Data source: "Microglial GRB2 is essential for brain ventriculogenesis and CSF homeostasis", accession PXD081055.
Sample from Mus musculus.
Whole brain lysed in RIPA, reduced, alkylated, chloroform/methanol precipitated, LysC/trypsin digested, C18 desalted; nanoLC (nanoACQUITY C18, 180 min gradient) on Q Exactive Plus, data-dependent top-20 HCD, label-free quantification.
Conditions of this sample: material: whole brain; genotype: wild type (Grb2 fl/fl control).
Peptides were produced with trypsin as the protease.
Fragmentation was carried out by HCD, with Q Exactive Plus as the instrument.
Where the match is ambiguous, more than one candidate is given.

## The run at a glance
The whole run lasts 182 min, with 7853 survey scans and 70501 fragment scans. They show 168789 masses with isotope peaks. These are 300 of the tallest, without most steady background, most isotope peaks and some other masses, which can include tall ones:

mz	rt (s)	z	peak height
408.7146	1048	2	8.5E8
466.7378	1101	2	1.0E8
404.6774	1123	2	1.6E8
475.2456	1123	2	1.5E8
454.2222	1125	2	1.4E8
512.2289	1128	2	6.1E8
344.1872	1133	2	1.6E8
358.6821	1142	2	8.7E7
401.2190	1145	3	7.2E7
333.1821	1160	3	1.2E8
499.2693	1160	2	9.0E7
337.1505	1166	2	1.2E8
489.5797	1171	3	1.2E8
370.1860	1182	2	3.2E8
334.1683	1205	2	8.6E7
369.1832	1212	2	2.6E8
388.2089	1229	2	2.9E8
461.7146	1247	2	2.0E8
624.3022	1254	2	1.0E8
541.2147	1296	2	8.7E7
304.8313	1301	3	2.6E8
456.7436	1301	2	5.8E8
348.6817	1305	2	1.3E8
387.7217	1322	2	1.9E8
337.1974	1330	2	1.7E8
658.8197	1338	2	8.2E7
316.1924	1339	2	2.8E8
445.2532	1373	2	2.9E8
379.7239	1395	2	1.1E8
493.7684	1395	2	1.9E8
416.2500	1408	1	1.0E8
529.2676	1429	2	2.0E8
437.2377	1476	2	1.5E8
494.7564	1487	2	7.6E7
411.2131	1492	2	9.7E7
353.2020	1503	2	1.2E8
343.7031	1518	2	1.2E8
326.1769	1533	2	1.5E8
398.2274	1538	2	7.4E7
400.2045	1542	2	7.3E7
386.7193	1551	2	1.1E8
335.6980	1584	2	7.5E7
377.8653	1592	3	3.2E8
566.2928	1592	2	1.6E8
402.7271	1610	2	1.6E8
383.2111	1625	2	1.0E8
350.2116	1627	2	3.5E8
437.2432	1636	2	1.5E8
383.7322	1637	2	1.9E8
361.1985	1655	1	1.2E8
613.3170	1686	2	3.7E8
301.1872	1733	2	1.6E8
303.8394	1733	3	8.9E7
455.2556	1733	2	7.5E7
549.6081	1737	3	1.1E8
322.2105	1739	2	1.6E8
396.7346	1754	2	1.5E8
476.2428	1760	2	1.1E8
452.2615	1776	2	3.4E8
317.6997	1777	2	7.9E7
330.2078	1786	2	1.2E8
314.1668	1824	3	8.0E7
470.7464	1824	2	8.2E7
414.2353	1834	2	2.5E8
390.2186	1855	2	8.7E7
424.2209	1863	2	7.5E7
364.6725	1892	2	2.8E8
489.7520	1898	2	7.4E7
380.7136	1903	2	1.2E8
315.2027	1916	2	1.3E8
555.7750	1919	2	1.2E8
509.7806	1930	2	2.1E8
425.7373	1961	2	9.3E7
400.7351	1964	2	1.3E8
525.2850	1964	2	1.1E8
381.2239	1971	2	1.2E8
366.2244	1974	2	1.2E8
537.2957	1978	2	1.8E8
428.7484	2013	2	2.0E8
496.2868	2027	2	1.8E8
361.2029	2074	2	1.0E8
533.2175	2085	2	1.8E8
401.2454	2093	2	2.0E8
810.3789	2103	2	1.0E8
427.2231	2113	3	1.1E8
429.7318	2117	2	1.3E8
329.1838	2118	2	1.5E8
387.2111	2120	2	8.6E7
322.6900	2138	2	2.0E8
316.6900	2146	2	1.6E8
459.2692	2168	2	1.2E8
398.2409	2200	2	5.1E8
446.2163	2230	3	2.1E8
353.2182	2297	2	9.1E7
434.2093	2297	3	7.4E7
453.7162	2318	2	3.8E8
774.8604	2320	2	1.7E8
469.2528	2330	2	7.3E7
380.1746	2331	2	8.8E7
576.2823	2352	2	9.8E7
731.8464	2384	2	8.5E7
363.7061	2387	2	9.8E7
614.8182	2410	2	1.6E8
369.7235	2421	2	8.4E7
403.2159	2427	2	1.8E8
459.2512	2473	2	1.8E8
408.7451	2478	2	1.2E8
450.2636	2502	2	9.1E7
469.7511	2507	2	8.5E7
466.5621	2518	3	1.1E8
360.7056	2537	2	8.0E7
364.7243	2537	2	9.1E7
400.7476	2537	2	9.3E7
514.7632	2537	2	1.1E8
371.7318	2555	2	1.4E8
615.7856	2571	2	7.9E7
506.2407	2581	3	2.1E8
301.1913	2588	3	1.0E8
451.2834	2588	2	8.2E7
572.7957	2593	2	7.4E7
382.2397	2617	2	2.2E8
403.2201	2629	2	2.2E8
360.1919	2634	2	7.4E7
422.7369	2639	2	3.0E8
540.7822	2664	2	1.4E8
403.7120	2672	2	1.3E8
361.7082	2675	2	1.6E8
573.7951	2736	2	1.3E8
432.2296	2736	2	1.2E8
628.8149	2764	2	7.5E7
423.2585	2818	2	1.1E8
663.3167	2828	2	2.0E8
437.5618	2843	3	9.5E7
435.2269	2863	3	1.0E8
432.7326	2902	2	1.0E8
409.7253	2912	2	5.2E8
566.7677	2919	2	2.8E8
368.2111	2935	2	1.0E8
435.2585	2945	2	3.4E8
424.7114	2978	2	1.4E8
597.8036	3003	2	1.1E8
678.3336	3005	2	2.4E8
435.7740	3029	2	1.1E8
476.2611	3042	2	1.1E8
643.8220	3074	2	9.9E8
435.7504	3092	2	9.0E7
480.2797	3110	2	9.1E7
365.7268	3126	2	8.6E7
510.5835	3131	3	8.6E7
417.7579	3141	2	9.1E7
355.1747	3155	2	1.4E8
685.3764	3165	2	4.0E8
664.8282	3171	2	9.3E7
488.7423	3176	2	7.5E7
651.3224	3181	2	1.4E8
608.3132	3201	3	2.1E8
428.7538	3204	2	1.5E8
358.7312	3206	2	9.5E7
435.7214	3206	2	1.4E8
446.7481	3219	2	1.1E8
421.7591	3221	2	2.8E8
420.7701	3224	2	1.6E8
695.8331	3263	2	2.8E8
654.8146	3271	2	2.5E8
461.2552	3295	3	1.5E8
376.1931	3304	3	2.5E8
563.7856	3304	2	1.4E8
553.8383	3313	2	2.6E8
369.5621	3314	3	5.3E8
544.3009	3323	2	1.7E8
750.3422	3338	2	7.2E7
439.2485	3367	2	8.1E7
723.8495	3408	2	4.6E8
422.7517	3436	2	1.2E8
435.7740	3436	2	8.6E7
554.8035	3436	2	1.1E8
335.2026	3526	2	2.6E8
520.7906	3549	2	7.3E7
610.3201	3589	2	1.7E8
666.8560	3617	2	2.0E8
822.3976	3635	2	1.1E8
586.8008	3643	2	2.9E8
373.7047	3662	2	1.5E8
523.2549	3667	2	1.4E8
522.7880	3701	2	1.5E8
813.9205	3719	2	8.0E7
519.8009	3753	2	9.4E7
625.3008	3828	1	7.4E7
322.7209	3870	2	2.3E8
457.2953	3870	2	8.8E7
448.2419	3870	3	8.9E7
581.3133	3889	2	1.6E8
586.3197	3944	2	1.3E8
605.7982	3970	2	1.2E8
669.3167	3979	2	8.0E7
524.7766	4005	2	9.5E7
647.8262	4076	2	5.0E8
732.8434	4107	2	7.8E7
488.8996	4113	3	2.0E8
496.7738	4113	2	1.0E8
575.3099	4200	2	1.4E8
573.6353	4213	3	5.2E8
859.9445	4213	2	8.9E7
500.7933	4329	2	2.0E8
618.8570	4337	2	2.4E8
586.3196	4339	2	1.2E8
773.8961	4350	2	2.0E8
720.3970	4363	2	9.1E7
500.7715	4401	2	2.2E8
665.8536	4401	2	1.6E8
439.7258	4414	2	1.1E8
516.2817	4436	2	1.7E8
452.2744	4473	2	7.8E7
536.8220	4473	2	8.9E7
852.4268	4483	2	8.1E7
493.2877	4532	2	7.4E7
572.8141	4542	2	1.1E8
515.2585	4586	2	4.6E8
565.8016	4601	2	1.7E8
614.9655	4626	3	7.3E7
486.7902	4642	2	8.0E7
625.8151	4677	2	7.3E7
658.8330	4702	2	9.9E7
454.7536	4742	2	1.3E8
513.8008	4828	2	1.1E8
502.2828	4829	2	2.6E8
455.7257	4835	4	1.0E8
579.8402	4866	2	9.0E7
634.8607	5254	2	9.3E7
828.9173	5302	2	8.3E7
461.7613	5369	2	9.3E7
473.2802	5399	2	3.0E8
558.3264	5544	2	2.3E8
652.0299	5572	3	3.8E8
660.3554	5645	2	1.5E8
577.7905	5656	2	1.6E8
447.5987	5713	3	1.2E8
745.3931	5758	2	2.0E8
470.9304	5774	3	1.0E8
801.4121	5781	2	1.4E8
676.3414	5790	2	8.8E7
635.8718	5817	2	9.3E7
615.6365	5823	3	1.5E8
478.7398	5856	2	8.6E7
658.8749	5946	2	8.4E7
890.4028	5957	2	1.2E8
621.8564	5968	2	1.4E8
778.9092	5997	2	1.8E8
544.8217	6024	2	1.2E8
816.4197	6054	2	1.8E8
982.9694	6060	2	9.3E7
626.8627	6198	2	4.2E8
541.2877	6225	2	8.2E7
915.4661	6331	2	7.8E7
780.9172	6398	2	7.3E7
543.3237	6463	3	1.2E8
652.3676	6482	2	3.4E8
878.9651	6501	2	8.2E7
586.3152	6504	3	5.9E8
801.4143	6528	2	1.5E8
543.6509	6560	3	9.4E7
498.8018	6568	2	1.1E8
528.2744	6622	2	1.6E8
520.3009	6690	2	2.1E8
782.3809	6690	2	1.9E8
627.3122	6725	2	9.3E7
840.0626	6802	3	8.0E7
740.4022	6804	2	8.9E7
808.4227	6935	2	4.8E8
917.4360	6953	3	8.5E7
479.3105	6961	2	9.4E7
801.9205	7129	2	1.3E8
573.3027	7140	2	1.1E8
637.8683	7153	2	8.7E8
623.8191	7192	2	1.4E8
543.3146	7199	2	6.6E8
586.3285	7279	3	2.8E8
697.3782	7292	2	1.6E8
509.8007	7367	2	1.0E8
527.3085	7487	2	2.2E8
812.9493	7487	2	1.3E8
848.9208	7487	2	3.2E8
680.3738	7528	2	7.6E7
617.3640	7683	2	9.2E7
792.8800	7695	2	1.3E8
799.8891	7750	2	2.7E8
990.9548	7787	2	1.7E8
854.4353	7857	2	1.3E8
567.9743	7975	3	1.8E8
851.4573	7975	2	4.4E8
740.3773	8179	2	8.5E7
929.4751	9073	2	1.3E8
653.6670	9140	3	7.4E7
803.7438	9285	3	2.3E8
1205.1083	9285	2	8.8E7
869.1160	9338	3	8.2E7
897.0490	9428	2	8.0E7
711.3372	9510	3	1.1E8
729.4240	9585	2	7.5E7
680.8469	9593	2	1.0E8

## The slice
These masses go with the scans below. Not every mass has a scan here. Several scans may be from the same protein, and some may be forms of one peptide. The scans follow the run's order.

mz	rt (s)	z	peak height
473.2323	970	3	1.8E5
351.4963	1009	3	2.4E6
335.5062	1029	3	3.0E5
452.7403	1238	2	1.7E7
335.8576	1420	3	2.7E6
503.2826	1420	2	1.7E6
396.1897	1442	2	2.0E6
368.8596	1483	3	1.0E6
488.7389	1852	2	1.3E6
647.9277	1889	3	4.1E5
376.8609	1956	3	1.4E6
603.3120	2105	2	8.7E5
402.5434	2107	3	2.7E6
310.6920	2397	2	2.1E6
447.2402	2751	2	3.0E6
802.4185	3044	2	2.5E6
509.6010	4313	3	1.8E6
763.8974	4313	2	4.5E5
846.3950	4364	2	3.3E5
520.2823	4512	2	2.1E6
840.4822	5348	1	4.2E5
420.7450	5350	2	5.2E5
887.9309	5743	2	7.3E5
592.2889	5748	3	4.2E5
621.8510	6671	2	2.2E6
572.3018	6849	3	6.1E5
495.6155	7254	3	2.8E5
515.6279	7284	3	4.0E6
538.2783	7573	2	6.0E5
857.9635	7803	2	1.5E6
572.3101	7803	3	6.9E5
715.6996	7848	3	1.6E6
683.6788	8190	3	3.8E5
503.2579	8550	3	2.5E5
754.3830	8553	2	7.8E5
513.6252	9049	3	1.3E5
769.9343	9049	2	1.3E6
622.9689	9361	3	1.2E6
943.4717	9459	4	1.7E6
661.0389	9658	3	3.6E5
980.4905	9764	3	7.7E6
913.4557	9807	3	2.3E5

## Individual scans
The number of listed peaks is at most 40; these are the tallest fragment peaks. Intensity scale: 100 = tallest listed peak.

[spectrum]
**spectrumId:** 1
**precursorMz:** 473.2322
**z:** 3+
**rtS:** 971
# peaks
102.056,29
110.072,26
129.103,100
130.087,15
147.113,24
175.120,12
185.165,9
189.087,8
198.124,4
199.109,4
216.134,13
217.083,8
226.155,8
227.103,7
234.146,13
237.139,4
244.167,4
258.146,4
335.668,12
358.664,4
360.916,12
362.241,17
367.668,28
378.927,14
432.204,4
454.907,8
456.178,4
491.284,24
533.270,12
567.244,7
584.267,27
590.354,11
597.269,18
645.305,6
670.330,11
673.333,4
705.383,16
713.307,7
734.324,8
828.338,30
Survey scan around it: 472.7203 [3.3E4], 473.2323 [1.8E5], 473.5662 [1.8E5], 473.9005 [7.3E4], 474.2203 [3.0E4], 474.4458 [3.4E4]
Peptide matches:
  KPENDEDVESKK [99%]
Protein: Zinc transporter ZIP6 (Slc39a6, Q8C145)
Ion assignments: 147.113: y1, 362.241: y3, 491.284: y4, 590.354: y5, 705.383: y6, 645.305: y11++, 226.155: b2, 584.267: b5, 713.307: b6, 828.338: b7, 129.103: y1-H2O, 130.087: y1-NH3, 237.139: y4-H2O++, 567.244: b5-NH3, 102.056: imm E

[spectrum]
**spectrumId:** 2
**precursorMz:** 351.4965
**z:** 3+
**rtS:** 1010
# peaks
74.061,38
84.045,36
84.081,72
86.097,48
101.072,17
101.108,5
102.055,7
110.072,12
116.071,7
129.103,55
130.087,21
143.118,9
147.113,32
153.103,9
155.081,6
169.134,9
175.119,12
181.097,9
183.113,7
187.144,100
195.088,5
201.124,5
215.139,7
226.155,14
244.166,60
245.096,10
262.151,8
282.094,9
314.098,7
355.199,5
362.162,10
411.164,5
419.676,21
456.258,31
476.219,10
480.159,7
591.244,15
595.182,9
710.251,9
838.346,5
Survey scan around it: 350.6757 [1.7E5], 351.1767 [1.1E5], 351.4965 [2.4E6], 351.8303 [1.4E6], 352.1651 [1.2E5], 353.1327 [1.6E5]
Peptide matches:
  TLKGGHMDR and a potassium ion in place of a proton (+37.956 Da), position not fixed by the fragments [45%]
Protein: Ephrin type-A receptor 6 (Epha6, Q62413), if the peptide is right
Ion assignments: 175.119: y1, 710.251: y6, 838.346: y7, 419.676: y7++, 476.219: y8++, 215.139: b2, 411.164: y7-NH3++, 74.061: a1, 187.144: a2, 84.081: imm K-NH3, 86.097: imm L/I, 101.108: imm K, 110.072: imm H

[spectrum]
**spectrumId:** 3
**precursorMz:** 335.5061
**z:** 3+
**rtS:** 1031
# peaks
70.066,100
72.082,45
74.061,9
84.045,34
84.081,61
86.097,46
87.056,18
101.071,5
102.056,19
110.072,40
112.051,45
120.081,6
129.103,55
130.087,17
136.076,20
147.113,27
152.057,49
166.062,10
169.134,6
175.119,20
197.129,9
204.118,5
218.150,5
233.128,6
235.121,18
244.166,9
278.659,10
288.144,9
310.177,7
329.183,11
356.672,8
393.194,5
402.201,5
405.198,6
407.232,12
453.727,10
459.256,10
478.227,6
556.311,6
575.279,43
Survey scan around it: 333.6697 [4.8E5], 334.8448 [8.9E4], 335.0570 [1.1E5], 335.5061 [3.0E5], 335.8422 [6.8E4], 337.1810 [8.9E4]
Peptide matches:
  NPEKEPYK [95%]
Protein: KIF-binding protein (Kifbp, Q6ZPU9)
Ion assignments: 147.113: y1, 74.061: y1++, 310.177: y2, 407.232: y3, 204.118: y3++, 235.121: b4++, 129.103: y1-H2O, 130.087: y1-NH3, 87.056: a1, 70.066: imm P, 84.045: imm E-H2O, 84.081: imm K-NH3, 102.056: imm E, 136.076: imm Y

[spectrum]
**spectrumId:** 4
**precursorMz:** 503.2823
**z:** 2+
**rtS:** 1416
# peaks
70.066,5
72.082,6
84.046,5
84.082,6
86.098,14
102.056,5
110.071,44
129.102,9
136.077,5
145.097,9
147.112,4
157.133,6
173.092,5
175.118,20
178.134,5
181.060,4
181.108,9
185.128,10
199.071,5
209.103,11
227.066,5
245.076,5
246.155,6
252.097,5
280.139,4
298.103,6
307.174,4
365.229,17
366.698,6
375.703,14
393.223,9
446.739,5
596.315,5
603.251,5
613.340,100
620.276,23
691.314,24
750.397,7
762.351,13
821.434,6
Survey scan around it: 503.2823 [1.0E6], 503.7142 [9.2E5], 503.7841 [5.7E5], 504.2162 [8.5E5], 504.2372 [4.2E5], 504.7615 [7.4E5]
Peptide matches:
  LAAHPLNNR [99%]
Protein: DmX-like protein 2 (Dmxl2, Q8BPN8)
Ion assignments: 175.118: y1, 613.340: y5, 307.174: y5++, 750.397: y6, 375.703: y6++, 821.434: y7, 446.739: y8++, 185.128: b2, 393.223: b4, 596.315: y5-NH3, 157.133: a2, 365.229: a4, 181.108: internal AH-CO, 209.103: internal AH, 280.139: internal AAH, 70.066: imm P, 86.098: imm L/I, 110.071: imm H

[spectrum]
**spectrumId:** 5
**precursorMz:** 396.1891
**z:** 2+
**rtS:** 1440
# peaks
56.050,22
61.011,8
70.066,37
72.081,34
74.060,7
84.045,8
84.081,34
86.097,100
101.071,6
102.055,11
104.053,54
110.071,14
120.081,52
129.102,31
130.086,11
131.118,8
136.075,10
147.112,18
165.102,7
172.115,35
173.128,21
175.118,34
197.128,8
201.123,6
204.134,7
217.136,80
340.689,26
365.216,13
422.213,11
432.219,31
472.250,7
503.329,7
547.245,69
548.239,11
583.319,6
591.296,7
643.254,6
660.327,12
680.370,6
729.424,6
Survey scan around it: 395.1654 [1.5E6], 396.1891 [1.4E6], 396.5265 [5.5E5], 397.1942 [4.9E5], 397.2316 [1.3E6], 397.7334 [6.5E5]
Peptide matches:
  MIDAADR [95%]
Protein: ADP-ribosylation factor-like protein 8B (Arl8b, Q9CQW2)
Ion assignments: 175.118: y1, 432.219: y4, 547.245: y5, 660.327: y6, 217.136: a2, 86.097: imm L/I, 104.053: imm M

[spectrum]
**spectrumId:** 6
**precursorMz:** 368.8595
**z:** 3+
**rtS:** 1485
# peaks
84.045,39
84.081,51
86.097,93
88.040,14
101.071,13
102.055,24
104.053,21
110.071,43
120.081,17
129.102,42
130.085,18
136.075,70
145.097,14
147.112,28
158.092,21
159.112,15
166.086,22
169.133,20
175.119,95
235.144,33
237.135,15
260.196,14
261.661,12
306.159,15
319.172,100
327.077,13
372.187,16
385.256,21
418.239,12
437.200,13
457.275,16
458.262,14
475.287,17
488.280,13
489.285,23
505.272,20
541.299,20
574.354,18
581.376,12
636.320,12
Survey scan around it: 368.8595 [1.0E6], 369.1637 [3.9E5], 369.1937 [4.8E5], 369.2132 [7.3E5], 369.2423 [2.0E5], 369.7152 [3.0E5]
Peptide matches:
  KDQLDSVSGR [99%]
Protein: DmX-like protein 2 (Dmxl2, Q8BPN8)
Ion assignments: 175.119: y1, 319.172: y3, 418.239: y4, 505.272: y5, 372.187: b3, 158.092: y1-NH3, 84.045: imm Q-NH3, 84.081: imm K-NH3, 86.097: imm L/I, 88.040: imm D, 101.071: imm Q

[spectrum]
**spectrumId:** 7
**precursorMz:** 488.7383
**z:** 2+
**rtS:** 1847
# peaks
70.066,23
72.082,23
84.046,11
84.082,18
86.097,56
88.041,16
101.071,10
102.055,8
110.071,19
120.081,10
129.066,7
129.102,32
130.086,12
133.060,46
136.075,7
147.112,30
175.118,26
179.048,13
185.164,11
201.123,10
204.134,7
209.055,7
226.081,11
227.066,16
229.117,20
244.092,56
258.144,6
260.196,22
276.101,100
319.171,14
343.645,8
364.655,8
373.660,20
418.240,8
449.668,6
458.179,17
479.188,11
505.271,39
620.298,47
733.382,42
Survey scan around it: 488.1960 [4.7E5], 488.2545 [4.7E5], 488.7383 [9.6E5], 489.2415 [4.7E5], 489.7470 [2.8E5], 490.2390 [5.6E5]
Against scan 6, the neutral mass is about 128.09 Da lighter. The peaks in common include that scan's y1, y3, y4 and y5. Moved by the same mass: scan 6's b3 to 244.092 (b2 here).
Peptide matches:
  DQLDSVSGR [99%]
Protein: DmX-like protein 2 (Dmxl2, Q8BPN8)
Ion assignments: 175.118: y1, 319.171: y3, 418.240: y4, 505.271: y5, 620.298: y6, 733.382: y7, 244.092: b2, 226.081: b2-H2O, 227.066: b2-NH3, 88.041: a1, 201.123: internal LD-CO, 229.117: internal LD, 72.082: imm V, 84.046: imm Q-NH3, 86.097: imm L/I, 101.071: imm Q

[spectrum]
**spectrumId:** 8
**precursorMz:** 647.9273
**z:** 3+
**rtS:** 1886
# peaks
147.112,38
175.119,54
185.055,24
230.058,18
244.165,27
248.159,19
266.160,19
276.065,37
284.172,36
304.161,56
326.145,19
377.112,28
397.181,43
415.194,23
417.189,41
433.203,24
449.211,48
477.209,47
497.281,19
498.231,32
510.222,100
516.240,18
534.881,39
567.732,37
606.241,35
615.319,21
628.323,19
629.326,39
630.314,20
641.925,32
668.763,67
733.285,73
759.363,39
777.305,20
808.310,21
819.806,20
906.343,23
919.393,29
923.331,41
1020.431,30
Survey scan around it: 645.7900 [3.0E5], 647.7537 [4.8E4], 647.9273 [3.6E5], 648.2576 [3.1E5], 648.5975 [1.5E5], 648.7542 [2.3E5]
Peptide matches:
  [Gln->pyro-Glu]-QLDHESDDADREDEER [99%]
Protein: DmX-like protein 2 (Dmxl2, Q8BPN8)
Ion assignments: 175.119: y1, 304.161: y2, 433.203: y3, 417.189: y6++, 510.222: y8++, 567.732: y9++, 668.763: y11++, 733.285: y12++, 534.881: y13+++, 477.209: b4, 606.241: b5, 808.310: b7, 923.331: b8, 819.806: b14++, 415.194: y3-H2O, 449.211: a4, 641.925: parent-H2O+++
Likely also present: C[Carbamidomethyl]DTC[Carbamidomethyl]MMNVHK, charge 2, m/z 648.25; its peaks: 147.112: y1, 276.065: b2, 284.172: y2, 377.112: b3, 497.281: y4, 628.323: y5, 759.363: y6, 919.393: y7

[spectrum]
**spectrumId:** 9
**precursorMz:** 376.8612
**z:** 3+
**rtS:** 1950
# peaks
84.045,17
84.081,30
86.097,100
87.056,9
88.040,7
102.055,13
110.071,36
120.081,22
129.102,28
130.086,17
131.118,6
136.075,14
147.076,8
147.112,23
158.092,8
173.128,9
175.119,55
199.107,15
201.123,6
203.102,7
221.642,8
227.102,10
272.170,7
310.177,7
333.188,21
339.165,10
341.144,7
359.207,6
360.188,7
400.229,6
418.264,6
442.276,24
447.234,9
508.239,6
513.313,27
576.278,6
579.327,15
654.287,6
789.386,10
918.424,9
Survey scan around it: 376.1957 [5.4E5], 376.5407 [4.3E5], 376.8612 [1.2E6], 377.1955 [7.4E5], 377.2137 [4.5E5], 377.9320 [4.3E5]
Peptide matches:
  IPENVEHYK [99%]
Protein: Alpha-1,3/1,6-mannosyltransferase ALG2 (Alg2, Q9DBE8)
Ion assignments: 147.112: y1, 310.177: y2, 447.234: y3, 576.278: y4, 789.386: y6, 918.424: y7, 508.239: y8++, 339.165: y8+++, 129.102: y1-H2O, 130.086: y1-NH3, 147.076: y2-NH3++, 341.144: internal PEN, 84.045: imm E-H2O, 84.081: imm K-NH3, 86.097: imm L/I, 87.056: imm N, 102.055: imm E, 110.071: imm H, 136.075: imm Y

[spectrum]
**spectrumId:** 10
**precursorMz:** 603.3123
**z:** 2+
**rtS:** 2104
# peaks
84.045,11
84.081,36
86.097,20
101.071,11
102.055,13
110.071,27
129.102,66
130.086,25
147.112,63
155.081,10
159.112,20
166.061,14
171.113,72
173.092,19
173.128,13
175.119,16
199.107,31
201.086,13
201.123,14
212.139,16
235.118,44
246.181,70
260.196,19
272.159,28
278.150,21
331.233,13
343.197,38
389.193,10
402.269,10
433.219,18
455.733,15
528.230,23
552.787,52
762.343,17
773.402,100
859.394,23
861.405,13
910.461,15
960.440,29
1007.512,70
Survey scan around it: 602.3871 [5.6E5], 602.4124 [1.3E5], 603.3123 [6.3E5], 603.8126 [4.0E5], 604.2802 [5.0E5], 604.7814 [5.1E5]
Peptide matches:
  TPPHPSVEDVK [99%]
Protein: DmX-like protein 2 (Dmxl2, Q8BPN8)
Ion assignments: 147.112: y1, 246.181: y2, 773.402: y7, 910.461: y8, 455.733: y8++, 1007.512: y9, 552.787: y10++, 199.107: b2, 433.219: b4, 960.440: b9, 129.102: y1-H2O, 130.086: y1-NH3, 343.197: y3-H2O, 278.150: b3-H2O, 171.113: a2, 235.118: internal PH, 528.230: internal PSVED, 84.045: imm E-H2O, 84.081: imm K-NH3, 102.055: imm E, 110.071: imm H

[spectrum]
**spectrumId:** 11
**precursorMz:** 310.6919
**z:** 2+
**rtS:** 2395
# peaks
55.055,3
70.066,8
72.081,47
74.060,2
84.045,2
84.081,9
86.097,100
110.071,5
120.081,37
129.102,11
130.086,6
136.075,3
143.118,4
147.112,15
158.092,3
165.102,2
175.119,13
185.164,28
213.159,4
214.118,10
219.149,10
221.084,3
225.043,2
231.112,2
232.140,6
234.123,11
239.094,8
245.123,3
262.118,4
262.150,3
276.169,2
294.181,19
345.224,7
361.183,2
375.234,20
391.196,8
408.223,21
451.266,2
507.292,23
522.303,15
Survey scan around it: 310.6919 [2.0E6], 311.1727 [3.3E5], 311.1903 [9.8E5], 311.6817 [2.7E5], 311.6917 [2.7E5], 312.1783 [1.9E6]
Peptide matches: unidentified

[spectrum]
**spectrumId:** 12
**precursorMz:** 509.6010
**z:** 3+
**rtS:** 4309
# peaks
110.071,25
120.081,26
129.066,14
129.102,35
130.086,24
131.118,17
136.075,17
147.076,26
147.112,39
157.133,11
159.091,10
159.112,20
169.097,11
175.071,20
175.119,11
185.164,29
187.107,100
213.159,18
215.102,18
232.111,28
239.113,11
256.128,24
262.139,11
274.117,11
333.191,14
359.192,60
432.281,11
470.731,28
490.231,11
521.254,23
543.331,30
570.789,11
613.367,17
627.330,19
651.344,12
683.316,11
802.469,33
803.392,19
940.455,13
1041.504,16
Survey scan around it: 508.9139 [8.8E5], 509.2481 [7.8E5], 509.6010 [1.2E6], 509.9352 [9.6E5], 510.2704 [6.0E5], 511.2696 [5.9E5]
Peptide matches:
  SSVLVTHAELMPDK [99%]
Protein: DmX-like protein 2 (Dmxl2, Q8BPN8)
Ion assignments: 147.112: y1, 262.139: y2, 359.192: y3, 490.231: y4, 803.392: y7, 940.455: y8, 470.731: y8++, 1041.504: y9, 521.254: y9++, 570.789: y10++, 627.330: y11++, 175.071: b2, 129.102: y1-H2O, 130.086: y1-NH3, 256.128: b3-H2O, 147.076: a2, 159.112: internal SV-CO, 169.097: internal SV-H2O, 185.164: internal VL-CO, 187.107: internal SV, 213.159: internal VL, 239.113: internal TH, 110.071: imm H

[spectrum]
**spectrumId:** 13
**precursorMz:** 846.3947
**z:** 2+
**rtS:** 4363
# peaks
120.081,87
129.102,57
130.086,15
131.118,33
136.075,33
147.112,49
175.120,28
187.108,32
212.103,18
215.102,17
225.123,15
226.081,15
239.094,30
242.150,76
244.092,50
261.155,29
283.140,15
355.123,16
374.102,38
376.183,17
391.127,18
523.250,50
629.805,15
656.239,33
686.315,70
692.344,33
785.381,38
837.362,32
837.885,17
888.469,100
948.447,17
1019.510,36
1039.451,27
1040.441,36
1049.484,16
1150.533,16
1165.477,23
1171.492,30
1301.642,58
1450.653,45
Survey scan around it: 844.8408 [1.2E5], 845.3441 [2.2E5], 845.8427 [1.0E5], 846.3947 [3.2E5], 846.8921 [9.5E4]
Peptide matches:
  IQDGQTTYVYFDNK [90%]
Protein: Junctional adhesion molecule C (Jam3, Q9D8B7)
Ion assignments: 147.112: y1, 261.155: y2, 376.183: y3, 523.250: y4, 686.315: y5, 785.381: y6, 948.447: y7, 1049.484: y8, 1150.533: y9, 1450.653: y12, 242.150: b2, 129.102: y1-H2O, 130.086: y1-NH3, 225.123: b2-NH3, 837.885: parent-NH3++, 120.081: imm F, 136.075: imm Y
Likely also present: QDM[Oxidation]PNAMPVSELTDK, charge 2, m/z 846.38; its peaks: 244.092: b2, 391.127: b3, 692.344: y6, 888.469: y8, 1019.510: y9, 1301.642: y12

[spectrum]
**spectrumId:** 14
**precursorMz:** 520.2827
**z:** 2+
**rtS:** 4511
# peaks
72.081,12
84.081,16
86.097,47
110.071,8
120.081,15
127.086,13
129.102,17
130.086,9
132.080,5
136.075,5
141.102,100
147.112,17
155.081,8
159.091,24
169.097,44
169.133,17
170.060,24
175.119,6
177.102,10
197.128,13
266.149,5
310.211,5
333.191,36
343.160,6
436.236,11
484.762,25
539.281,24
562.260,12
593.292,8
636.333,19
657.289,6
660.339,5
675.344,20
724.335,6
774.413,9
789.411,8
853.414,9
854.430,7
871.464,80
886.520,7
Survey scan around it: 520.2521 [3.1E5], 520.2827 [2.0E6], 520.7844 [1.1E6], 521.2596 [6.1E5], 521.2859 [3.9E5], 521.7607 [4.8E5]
Peptide matches:
  APPVLNDWK [99%]
Protein: DmX-like protein 2 (Dmxl2, Q8BPN8)
Ion assignments: 147.112: y1, 333.191: y2, 562.260: y4, 675.344: y5, 774.413: y6, 871.464: y7, 436.236: y7++, 484.762: y8++, 169.097: b2, 266.149: b3, 129.102: y1-H2O, 130.086: y1-NH3, 854.430: y7-NH3, 141.102: a2, 169.133: internal PV-CO, 197.128: internal PV, 310.211: internal PVL, 343.160: internal LND, 539.281: internal PVLND, 636.333: internal PPVLND, 72.081: imm V, 84.081: imm K-NH3, 86.097: imm L/I, 159.091: imm W

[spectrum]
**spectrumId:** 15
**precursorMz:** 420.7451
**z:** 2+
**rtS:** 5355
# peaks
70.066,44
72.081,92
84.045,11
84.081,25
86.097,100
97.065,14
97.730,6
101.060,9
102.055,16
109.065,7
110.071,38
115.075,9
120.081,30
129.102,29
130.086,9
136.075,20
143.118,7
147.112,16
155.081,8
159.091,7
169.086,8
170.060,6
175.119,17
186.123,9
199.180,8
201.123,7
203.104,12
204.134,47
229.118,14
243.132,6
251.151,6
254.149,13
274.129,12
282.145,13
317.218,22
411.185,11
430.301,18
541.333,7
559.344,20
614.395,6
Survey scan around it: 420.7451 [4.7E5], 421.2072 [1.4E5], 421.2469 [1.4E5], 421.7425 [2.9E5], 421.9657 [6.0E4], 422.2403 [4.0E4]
Peptide matches:
  [Gln->pyro-Glu]-QAVELLGK [99%]
Protein: Gamma-soluble NSF attachment protein (Napg, Q9CWZ7)
Ion assignments: 147.112: y1, 204.134: y2, 317.218: y3, 430.301: y4, 559.344: y5, 282.145: b3, 411.185: b4, 129.102: y1-H2O, 130.086: y1-NH3, 186.123: y2-H2O, 541.333: y5-H2O, 84.045: a1, 155.081: a2, 254.149: a3, 201.123: internal VE-CO, 229.118: internal VE, 243.132: internal EL, 72.081: imm V, 84.081: imm K-NH3, 86.097: imm L/I, 102.055: imm E

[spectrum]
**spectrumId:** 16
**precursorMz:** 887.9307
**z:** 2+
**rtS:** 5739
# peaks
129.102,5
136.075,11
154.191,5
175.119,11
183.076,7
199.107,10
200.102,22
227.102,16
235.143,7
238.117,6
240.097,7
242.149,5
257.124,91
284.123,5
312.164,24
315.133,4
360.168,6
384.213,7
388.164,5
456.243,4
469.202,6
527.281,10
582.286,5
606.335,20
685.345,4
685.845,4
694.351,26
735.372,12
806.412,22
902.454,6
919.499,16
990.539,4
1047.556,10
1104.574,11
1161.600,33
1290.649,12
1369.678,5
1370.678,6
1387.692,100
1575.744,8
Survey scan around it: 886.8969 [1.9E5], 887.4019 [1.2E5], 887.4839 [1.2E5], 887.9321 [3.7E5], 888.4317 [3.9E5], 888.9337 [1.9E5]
Peptide matches:
  AQGMPEGGGALAEGFQVR [99%]
Protein: Mitofusin-2 (Mfn2, Q80U63)
Ion assignments: 175.119: y1, 606.335: y5, 735.372: y6, 806.412: y7, 919.499: y8, 990.539: y9, 1047.556: y10, 1104.574: y11, 1161.600: y12, 1290.649: y13, 1387.692: y14, 694.351: y14++, 1575.744: y16, 200.102: b2, 257.124: b3, 388.164: b4, 1369.678: y14-H2O, 1370.678: y14-NH3, 685.345: y14-H2O++, 183.076: b2-NH3, 240.097: b3-NH3, 360.168: a4, 199.107: internal PE-CO, 227.102: internal PE, 242.149: internal GAL, 284.123: internal PEG, 469.202: internal PEGGGA, 685.845: y14-H2O++ isotope

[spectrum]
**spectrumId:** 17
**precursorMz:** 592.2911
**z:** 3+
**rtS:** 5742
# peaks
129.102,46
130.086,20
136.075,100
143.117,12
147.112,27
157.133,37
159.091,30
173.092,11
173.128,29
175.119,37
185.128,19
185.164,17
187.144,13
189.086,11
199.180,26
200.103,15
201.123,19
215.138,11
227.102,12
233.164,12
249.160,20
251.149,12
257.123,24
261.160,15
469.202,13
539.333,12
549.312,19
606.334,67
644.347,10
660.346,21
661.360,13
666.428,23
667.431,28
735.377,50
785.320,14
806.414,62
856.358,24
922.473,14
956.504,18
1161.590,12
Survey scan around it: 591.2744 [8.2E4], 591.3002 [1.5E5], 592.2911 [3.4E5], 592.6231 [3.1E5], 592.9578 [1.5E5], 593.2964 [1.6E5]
Same neutral mass as scan 16, at another charge and at about the same time. Recurring here: scan 16's b2, b3, y1, y5, y6, y7 and y12.
Peptide matches:
  AQGMPEGGGALAEGFQVR [99%]
Protein: Mitofusin-2 (Mfn2, Q80U63)
Ion assignments: 175.119: y1, 549.312: y4, 606.334: y5, 735.377: y6, 806.414: y7, 1161.590: y12, 200.103: b2, 257.123: b3, 785.320: b9, 856.358: b10, 469.202: internal PEGGGA

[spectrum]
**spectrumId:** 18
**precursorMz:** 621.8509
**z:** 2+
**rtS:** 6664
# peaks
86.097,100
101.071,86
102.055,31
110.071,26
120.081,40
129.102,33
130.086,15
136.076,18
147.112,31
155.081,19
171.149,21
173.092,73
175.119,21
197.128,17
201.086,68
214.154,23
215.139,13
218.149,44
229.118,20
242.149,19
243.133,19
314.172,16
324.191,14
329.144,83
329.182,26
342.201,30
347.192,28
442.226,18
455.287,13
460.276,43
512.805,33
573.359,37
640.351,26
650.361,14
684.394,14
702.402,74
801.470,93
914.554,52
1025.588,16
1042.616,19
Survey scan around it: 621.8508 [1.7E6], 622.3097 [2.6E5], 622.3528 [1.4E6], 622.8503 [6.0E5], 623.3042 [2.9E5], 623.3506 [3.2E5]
Peptide matches:
  AEQLVEILEAK [99%]
Protein: Cholesterol 24-hydroxylase (Cyp46a1, Q9WVK8)
Ion assignments: 147.112: y1, 218.149: y2, 347.192: y3, 460.276: y4, 573.359: y5, 702.402: y6, 801.470: y7, 914.554: y8, 1042.616: y9, 201.086: b2, 329.144: b3, 442.226: b4, 129.102: y1-H2O, 130.086: y1-NH3, 329.182: y3-H2O, 684.394: y6-H2O, 1025.588: y9-NH3, 512.805: y9-H2O++, 173.092: a2, 214.154: internal QL-CO, 215.139: internal EI-CO, 229.118: internal VE, 242.149: internal QL, 243.133: internal EI, 314.172: internal LEA, 324.191: internal LVE-H2O, 342.201: internal LVE, 455.287: internal LVEI, 86.097: imm L/I, 101.071: imm Q, 102.055: imm E

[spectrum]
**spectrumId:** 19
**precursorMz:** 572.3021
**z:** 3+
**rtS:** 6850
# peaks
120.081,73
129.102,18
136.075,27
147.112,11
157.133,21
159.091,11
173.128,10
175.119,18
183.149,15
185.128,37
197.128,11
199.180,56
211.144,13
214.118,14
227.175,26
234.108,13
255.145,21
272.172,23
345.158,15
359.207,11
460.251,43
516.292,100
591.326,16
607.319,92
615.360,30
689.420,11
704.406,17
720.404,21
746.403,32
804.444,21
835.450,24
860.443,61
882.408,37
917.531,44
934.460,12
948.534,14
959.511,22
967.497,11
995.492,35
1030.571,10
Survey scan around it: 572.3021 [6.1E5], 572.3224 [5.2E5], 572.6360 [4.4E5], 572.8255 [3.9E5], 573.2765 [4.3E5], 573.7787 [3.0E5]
Peptide matches:
  LSHPEGFGGLIFTSPR [90%]
Protein: Uroporphyrinogen-III synthase (Uros, P51163)
Ion assignments: 175.119: y1, 272.172: y2, 359.207: y3, 460.251: y4, 607.319: y5, 720.404: y6, 882.408: b9, 995.492: b10, 255.145: y2-NH3, 173.128: a2, 967.497: a10, 120.081: imm F

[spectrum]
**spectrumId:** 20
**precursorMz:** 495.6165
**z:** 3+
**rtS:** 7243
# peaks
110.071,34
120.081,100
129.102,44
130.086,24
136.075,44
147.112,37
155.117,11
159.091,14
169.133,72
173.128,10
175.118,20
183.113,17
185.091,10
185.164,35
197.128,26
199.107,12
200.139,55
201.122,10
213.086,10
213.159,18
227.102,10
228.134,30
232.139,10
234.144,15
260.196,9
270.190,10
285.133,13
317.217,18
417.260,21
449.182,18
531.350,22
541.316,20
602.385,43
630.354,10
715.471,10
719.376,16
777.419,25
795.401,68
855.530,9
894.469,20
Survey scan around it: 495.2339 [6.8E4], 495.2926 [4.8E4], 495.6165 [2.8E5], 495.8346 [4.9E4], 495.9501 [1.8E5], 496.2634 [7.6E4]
Peptide matches:
  NLASPEGTLATLGLK [99%]
Protein: DmX-like protein 2 (Dmxl2, Q8BPN8)
Ion assignments: 147.112: y1, 260.196: y2, 317.217: y3, 531.350: y5, 602.385: y6, 715.471: y7, 228.134: b2, 129.102: y1-H2O, 130.086: y1-NH3, 855.530: y9-H2O, 541.316: y11-H2O++, 200.139: a2

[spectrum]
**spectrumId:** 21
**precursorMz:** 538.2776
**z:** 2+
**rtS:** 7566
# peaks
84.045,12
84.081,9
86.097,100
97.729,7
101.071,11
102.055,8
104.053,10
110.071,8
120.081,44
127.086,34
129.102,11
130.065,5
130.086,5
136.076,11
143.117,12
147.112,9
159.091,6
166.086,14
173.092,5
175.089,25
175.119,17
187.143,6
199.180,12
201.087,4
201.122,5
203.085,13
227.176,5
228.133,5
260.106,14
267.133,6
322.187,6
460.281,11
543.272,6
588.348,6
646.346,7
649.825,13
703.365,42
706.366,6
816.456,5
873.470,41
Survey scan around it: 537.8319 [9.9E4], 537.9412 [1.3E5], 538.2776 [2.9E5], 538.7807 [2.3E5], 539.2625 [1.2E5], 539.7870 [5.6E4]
Peptide matches:
  AMGIGWWVR [99%]
Protein: DmX-like protein 2 (Dmxl2, Q8BPN8)
Ion assignments: 175.119: y1, 646.346: y4, 703.365: y5, 816.456: y6, 873.470: y7, 203.085: b2, 260.106: b3, 175.089: a2, 228.133: internal GIG, 543.272: internal IGWW, 86.097: imm L/I, 104.053: imm M, 159.091: imm W

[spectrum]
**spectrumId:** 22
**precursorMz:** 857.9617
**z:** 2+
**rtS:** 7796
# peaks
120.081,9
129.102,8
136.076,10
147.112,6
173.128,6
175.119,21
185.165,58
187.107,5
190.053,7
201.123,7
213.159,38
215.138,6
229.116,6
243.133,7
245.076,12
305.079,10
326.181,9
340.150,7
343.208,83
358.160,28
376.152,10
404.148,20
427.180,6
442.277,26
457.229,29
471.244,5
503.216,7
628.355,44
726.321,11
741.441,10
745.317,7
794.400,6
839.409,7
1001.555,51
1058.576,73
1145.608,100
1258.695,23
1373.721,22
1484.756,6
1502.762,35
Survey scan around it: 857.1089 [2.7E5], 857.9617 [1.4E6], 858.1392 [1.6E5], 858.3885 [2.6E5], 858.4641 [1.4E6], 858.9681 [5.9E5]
Peptide matches:
  VIEDLSGPYIWVPAR [99%]
Protein: Disks large homolog 4 (Dlg4, Q62108)
Ion assignments: 175.119: y1, 343.208: y3, 442.277: y4, 628.355: y5, 741.441: y6, 1001.555: y8, 1058.576: y9, 1145.608: y10, 1258.695: y11, 1373.721: y12, 1502.762: y13, 213.159: b2, 457.229: b4, 326.181: y3-NH3, 1484.756: y13-H2O, 185.165: a2, 173.128: internal LS-CO, 201.123: internal LS, 215.138: internal IE-CO, 229.116: internal DL, 243.133: internal IE, 245.076: internal ED, 340.150: internal IED-H2O, 358.160: internal IED, 471.244: internal IEDL, 136.076: imm Y

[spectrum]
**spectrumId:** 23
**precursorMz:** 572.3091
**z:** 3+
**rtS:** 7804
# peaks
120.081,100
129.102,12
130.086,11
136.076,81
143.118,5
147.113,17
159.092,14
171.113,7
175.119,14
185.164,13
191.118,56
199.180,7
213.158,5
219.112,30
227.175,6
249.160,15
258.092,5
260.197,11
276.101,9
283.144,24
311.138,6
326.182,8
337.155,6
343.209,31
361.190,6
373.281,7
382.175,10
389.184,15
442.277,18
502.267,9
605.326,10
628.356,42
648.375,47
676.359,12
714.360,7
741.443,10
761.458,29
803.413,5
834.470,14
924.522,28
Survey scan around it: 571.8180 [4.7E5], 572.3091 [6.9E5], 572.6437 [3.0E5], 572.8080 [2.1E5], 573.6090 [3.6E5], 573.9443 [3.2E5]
The same neutral mass as scan 22, in a different charge state and at about the same time. Shared peaks include scan 22's b2, y1, y3, y4, y5 and y6.
Peptide matches:
  VIEDLSGPYIWVPAR [99%]
Protein: Disks large homolog 4 (Dlg4, Q62108)
Ion assignments: 175.119: y1, 343.209: y3, 442.277: y4, 628.356: y5, 741.443: y6, 213.158: b2, 714.360: b7, 326.182: y3-NH3, 185.164: a2, 136.076: imm Y, 159.092: imm W

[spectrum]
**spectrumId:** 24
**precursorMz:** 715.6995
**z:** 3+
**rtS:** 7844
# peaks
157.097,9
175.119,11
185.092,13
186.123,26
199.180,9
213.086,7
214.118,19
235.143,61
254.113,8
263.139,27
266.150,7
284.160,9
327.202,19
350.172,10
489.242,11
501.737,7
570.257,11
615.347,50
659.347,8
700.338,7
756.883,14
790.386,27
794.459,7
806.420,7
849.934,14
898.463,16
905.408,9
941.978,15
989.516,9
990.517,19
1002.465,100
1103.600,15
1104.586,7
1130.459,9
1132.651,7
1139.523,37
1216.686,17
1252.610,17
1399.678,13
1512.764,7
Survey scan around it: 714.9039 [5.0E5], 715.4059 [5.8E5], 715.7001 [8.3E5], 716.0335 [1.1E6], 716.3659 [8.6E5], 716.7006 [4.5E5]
Peptide matches:
  VYSPSVLFLHPDMGIGGAER [99%]
Protein: Alpha-1,3/1,6-mannosyltransferase ALG2 (Alg2, Q9DBE8)
Ion assignments: 175.119: y1, 489.242: y5, 659.347: y7, 790.386: y8, 905.408: y9, 1002.465: y10, 501.737: y10++, 1139.523: y11, 1252.610: y12, 1399.678: y13, 700.338: y13++, 1512.764: y14, 756.883: y14++, 806.420: y15++, 849.934: y16++, 898.463: y17++, 941.978: y18++, 263.139: b2, 350.172: b3, 235.143: a2, 157.097: internal SP-CO, 185.092: internal SP, 213.086: internal PD, 266.150: internal PSV-H2O, 284.160: internal PSV

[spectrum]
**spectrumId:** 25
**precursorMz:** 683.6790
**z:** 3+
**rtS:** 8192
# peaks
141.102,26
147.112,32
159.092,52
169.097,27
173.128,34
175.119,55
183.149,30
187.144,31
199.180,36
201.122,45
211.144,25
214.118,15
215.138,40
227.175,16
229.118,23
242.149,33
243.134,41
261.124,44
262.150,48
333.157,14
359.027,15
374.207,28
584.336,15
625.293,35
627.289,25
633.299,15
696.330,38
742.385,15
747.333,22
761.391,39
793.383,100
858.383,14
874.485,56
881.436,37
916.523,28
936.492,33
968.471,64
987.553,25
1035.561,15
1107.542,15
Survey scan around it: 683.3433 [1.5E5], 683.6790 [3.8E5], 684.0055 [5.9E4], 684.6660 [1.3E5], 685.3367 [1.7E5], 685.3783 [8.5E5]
Peptide matches:
  YSLEYIQALSGSSFDQIK [60%]
Protein: Uroporphyrinogen-III synthase (Uros, P51163), if the peptide is right
Ion assignments: 147.112: y1, 881.436: y8, 968.471: b8

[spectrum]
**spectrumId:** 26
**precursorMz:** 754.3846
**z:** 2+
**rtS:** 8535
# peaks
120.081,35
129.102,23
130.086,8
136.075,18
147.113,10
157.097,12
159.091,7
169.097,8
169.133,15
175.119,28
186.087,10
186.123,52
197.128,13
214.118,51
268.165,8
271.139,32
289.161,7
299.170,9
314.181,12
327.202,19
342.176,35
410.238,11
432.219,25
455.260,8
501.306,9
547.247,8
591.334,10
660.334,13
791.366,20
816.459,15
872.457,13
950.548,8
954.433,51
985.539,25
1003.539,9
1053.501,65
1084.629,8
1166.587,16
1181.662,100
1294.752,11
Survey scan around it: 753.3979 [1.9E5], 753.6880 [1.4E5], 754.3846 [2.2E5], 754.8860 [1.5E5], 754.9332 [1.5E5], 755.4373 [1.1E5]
Relative to scan 5, this peptide measures about 716.39 Da heavier. The peaks in common include that scan's y1, y4, y5 and y6.
Peptide matches:
  GVNAIVYMIDAADR [99%]
Protein: ADP-ribosylation factor-like protein 8B (Arl8b, Q9CQW2)
Ion assignments: 175.119: y1, 432.219: y4, 547.247: y5, 660.334: y6, 791.366: y7, 954.433: y8, 1053.501: y9, 1166.587: y10, 157.097: b2, 271.139: b3, 342.176: b4, 455.260: b5, 129.102: a2, 314.181: a4, 186.087: internal NA, 299.170: internal NAI, 136.075: imm Y
Likely also present: NVLPVLNNLLENR, charge 2, m/z 754.43; its peaks: 214.118: b2, 289.161: y2, 327.202: b3, 872.457: y7, 985.539: y8, 1181.662: y10, 1294.752: y11

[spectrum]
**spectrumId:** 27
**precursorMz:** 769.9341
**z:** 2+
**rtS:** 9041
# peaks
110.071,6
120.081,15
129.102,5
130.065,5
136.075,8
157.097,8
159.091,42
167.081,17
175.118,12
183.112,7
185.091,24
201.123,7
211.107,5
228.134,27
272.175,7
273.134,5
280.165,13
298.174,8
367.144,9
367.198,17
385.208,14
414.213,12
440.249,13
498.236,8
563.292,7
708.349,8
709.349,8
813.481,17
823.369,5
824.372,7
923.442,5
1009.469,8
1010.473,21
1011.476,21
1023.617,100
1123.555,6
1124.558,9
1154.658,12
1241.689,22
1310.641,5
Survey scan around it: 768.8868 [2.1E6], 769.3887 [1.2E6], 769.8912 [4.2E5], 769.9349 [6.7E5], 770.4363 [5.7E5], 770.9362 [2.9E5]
Peptide matches:
  PSISMPLPTVLLDR [90%]
Protein: DmX-like protein 2 (Dmxl2, Q8BPN8)
Ion assignments: 175.118: y1, 813.481: y7, 1023.617: y9, 1154.658: y10, 1241.689: y11, 185.091: b2, 298.174: b3, 385.208: b4, 167.081: b2-H2O, 280.165: b3-H2O, 367.198: b4-H2O, 498.236: b5-H2O, 157.097: a2, 183.112: internal SI-H2O, 201.123: internal SI

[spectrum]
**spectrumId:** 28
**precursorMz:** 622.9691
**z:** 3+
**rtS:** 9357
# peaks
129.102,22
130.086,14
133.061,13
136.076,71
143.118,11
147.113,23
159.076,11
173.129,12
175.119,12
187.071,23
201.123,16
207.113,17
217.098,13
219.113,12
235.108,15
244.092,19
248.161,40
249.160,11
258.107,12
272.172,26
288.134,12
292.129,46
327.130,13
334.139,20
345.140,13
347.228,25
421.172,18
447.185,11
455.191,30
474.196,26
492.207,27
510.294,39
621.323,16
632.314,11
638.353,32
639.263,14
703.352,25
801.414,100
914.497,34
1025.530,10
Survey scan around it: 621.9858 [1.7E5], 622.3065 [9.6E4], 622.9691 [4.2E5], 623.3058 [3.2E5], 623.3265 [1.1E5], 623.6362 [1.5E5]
Peptide matches:
  FSADAFADQLYQYVTK [99%]
Protein: Alpha-1,3/1,6-mannosyltransferase ALG2 (Alg2, Q9DBE8)
Ion assignments: 147.113: y1, 248.161: y2, 347.228: y3, 510.294: y4, 638.353: y5, 801.414: y6, 914.497: y7, 235.108: b2, 421.172: b4, 492.207: b5, 129.102: y1-H2O, 130.086: y1-NH3, 621.323: y5-NH3, 1025.530: y8-NH3, 217.098: b2-H2O, 288.134: b3-H2O, 474.196: b5-H2O, 207.113: a2, 159.076: internal SA, 173.129: internal VT-CO, 187.071: internal AD, 201.123: internal VT, 219.113: internal AF, 244.092: internal DQ, 258.107: internal ADA, 292.129: internal YQ, 334.139: internal DAF, 345.140: internal SADA, 455.191: internal YQY, 136.076: imm Y

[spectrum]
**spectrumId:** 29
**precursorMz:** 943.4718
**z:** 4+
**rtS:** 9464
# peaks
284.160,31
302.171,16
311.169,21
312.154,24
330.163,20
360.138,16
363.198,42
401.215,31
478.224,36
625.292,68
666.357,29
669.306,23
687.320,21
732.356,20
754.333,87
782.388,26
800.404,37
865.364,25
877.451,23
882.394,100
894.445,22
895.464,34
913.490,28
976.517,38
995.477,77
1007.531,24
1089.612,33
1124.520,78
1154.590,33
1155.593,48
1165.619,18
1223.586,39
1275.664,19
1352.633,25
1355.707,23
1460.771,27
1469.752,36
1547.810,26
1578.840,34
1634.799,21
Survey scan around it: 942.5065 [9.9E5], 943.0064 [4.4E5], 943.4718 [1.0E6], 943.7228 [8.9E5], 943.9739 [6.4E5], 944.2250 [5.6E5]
Peptide matches:
  LSELEDLLPSRPEVPNVIGETEEVELQEFDSTR picked at isotope +1 [50%]
  LSELEDLLPSRPEVPDVIGETEEVELQEFDSTR [40%]
Protein: DnaJ homolog subfamily A member 2 (Dnaja2, Q9QYJ0), if the peptide is right
Ion assignments (top candidate): 363.198: y3, 478.224: y4, 625.292: y5, 754.333: y6, 882.394: y7, 995.477: y8, 1124.520: y9, 1223.586: y10, 1352.633: y11, 330.163: b3, 687.320: b6, 800.404: b7, 913.490: b8, 1578.840: b14, 895.464: b16++, 865.364: y7-NH3, 312.154: b3-H2O, 669.306: b6-H2O, 782.388: b7-H2O, 302.171: a3, 311.169: internal VPN, 360.138: internal ETE, 666.357: internal PSRPEV

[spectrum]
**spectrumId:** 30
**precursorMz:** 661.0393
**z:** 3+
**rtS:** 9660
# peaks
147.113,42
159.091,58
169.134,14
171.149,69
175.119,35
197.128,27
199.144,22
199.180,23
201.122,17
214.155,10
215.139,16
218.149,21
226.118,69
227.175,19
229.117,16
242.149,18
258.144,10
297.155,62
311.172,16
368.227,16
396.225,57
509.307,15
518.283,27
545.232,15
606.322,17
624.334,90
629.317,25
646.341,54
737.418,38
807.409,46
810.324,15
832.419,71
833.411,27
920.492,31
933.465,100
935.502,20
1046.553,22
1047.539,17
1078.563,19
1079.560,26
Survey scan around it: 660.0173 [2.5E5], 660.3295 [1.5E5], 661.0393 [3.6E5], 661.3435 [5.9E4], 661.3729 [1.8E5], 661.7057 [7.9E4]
Peptide matches:
  VVPQAVLDLLTWQELEK [90%]
Protein: E3 ubiquitin-protein ligase HECTD3 (Hectd3, Q3U487)
Ion assignments: 147.113: y1, 518.283: y4, 646.341: y5, 832.419: y6, 933.465: y7, 1046.553: y8, 199.144: b2, 258.144: y2-H2O, 629.317: y5-NH3, 171.149: a2, 297.155: internal PQA, 396.225: internal VPQA, 509.307: internal PQAVL, 545.232: internal TWQE, 624.334: internal PQAVLD, 159.091: imm W

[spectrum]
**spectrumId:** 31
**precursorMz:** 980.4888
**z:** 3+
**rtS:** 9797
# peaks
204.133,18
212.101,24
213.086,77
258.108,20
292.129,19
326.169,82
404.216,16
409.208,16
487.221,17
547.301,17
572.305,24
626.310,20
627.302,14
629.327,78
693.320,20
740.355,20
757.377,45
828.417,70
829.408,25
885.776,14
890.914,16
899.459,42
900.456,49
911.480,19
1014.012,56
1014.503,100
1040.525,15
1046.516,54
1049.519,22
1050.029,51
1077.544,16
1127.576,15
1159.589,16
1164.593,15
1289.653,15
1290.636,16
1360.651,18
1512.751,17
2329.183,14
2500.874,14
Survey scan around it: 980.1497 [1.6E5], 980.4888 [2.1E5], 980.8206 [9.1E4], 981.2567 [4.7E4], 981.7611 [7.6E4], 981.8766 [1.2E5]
Peptide matches:
  GGN[Deamidated]GFVGGLC[Carbamidomethyl]QVAAAYQELFAAQGPAGAEK [55%]
  GGNGFVGGLC[Carbamidomethyl]QVAAAYQELFAAQGPAGAEK picked at isotope +1 [30%]
Protein: Vacuolar protein sorting-associated protein 51 homolog (Vps51, Q3UVL4)
Ion assignments (top candidate): 404.216: y4, 572.305: y6, 629.327: y7, 757.377: y8, 828.417: y9, 899.459: y10, 1046.516: y11, 1159.589: y12, 1360.651: b15, 740.355: y8-NH3, 258.108: internal GAE

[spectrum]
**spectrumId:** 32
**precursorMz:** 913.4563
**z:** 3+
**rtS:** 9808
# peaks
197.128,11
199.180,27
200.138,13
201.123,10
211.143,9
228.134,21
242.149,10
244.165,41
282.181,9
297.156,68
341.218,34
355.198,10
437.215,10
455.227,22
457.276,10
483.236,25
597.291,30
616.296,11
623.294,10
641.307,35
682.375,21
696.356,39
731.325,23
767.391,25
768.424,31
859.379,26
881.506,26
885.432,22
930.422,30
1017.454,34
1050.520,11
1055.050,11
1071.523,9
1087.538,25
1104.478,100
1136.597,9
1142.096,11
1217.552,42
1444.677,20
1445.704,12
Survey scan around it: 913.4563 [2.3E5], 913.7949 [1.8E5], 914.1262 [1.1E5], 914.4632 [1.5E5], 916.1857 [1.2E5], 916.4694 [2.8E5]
Peptide matches:
  SAPAQWPGVSSLINLLSSAQDEDQPK [90%]
Protein: DmX-like protein 2 (Dmxl2, Q8BPN8)
Ion assignments: 244.165: y2, 616.296: y5, 731.325: y6, 859.379: y7, 930.422: y8, 1017.454: y9, 1104.478: y10, 1217.552: y11, 1444.677: y13, 455.227: b5, 641.307: b6, 355.198: y3-NH3, 437.215: b5-H2O, 623.294: b6-H2O, 1050.520: b11-H2O, 228.134: a3, 201.123: internal SL, 297.156: internal PAQ, 341.218: internal LIN, 483.236: internal PAQW

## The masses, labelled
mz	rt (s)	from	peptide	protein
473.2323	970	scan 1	KPENDEDVESKK	Slc39a6
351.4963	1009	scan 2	TLKGGHMDR plus a potassium ion in place of a proton (+37.956 Da), site not determined (only a guess)	Epha6, if the peptide is right
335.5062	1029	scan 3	NPEKEPYK	Kifbp
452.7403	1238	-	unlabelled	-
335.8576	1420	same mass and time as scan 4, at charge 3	LAAHPLNNR	Dmxl2
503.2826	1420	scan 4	LAAHPLNNR	Dmxl2
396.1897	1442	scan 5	MIDAADR	Arl8b
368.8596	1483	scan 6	KDQLDSVSGR	Dmxl2
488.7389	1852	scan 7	DQLDSVSGR	Dmxl2
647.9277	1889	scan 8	[Gln->pyro-Glu]-QLDHESDDADREDEER	Dmxl2
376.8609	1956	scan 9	IPENVEHYK	Alg2
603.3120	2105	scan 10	TPPHPSVEDVK	Dmxl2
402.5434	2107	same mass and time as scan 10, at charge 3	TPPHPSVEDVK	Dmxl2
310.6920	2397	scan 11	unlabelled	-
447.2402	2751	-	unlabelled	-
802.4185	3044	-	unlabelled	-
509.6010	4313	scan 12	SSVLVTHAELMPDK	Dmxl2
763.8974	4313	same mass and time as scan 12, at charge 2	SSVLVTHAELMPDK	Dmxl2
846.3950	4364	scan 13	IQDGQTTYVYFDNK	Jam3
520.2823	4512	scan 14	APPVLNDWK	Dmxl2
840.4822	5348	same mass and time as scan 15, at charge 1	[Gln->pyro-Glu]-QAVELLGK	Napg
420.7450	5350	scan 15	[Gln->pyro-Glu]-QAVELLGK	Napg
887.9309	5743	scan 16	AQGMPEGGGALAEGFQVR	Mfn2
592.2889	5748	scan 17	AQGMPEGGGALAEGFQVR	Mfn2
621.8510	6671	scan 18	AEQLVEILEAK	Cyp46a1
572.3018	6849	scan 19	LSHPEGFGGLIFTSPR	Uros
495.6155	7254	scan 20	NLASPEGTLATLGLK	Dmxl2
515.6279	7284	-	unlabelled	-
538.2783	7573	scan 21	AMGIGWWVR	Dmxl2
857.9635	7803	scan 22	VIEDLSGPYIWVPAR	Dlg4
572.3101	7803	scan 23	VIEDLSGPYIWVPAR	Dlg4
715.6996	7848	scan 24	VYSPSVLFLHPDMGIGGAER	Alg2
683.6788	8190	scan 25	YSLEYIQALSGSSFDQIK (uncertain)	Uros, if the peptide is right
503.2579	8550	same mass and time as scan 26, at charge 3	GVNAIVYMIDAADR	Arl8b
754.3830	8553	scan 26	GVNAIVYMIDAADR	Arl8b
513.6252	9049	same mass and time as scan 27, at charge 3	PSISMPLPTVLLDR	Dmxl2
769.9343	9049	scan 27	PSISMPLPTVLLDR	Dmxl2
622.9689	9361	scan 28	FSADAFADQLYQYVTK	Alg2
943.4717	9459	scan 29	LSELEDLLPSRPEVPNVIGETEEVELQEFDSTR picked at isotope +1 (uncertain)	Dnaja2, if the peptide is right
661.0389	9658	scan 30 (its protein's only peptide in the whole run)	VVPQAVLDLLTWQELEK	Hectd3 (rests on one peptide)
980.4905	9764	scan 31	GGN[Deamidated]GFVGGLC[Carbamidomethyl]QVAAAYQELFAAQGPAGAEK (uncertain)	Vps51
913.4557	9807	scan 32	SAPAQWPGVSSLINLLSSAQDEDQPK	Dmxl2

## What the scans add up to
- Scans 4, 6, 7, 8, 10, 12, 14, 20, 21, 27 and 32: 11 peptides of DmX-like protein 2 (Dmxl2, Q8BPN8). These scans cover residues 153-161, 325-338, 418-433, 480-493, 1631-1639, 1853-1867, 1920-1929, 2237-2247, 2309-2334 and 2366-2374 of its 3032 residues.
- Scans 5 and 26: 2 peptides of ADP-ribosylation factor-like protein 8B (Arl8b, Q9CQW2). These scans cover residues 88-101 of its 186 residues.
- Scans 9, 24 and 28: 3 peptides of Alpha-1,3/1,6-mannosyltransferase ALG2 (Alg2, Q9DBE8). These scans cover residues 12-31, 274-282 and 398-413 of its 415 residues.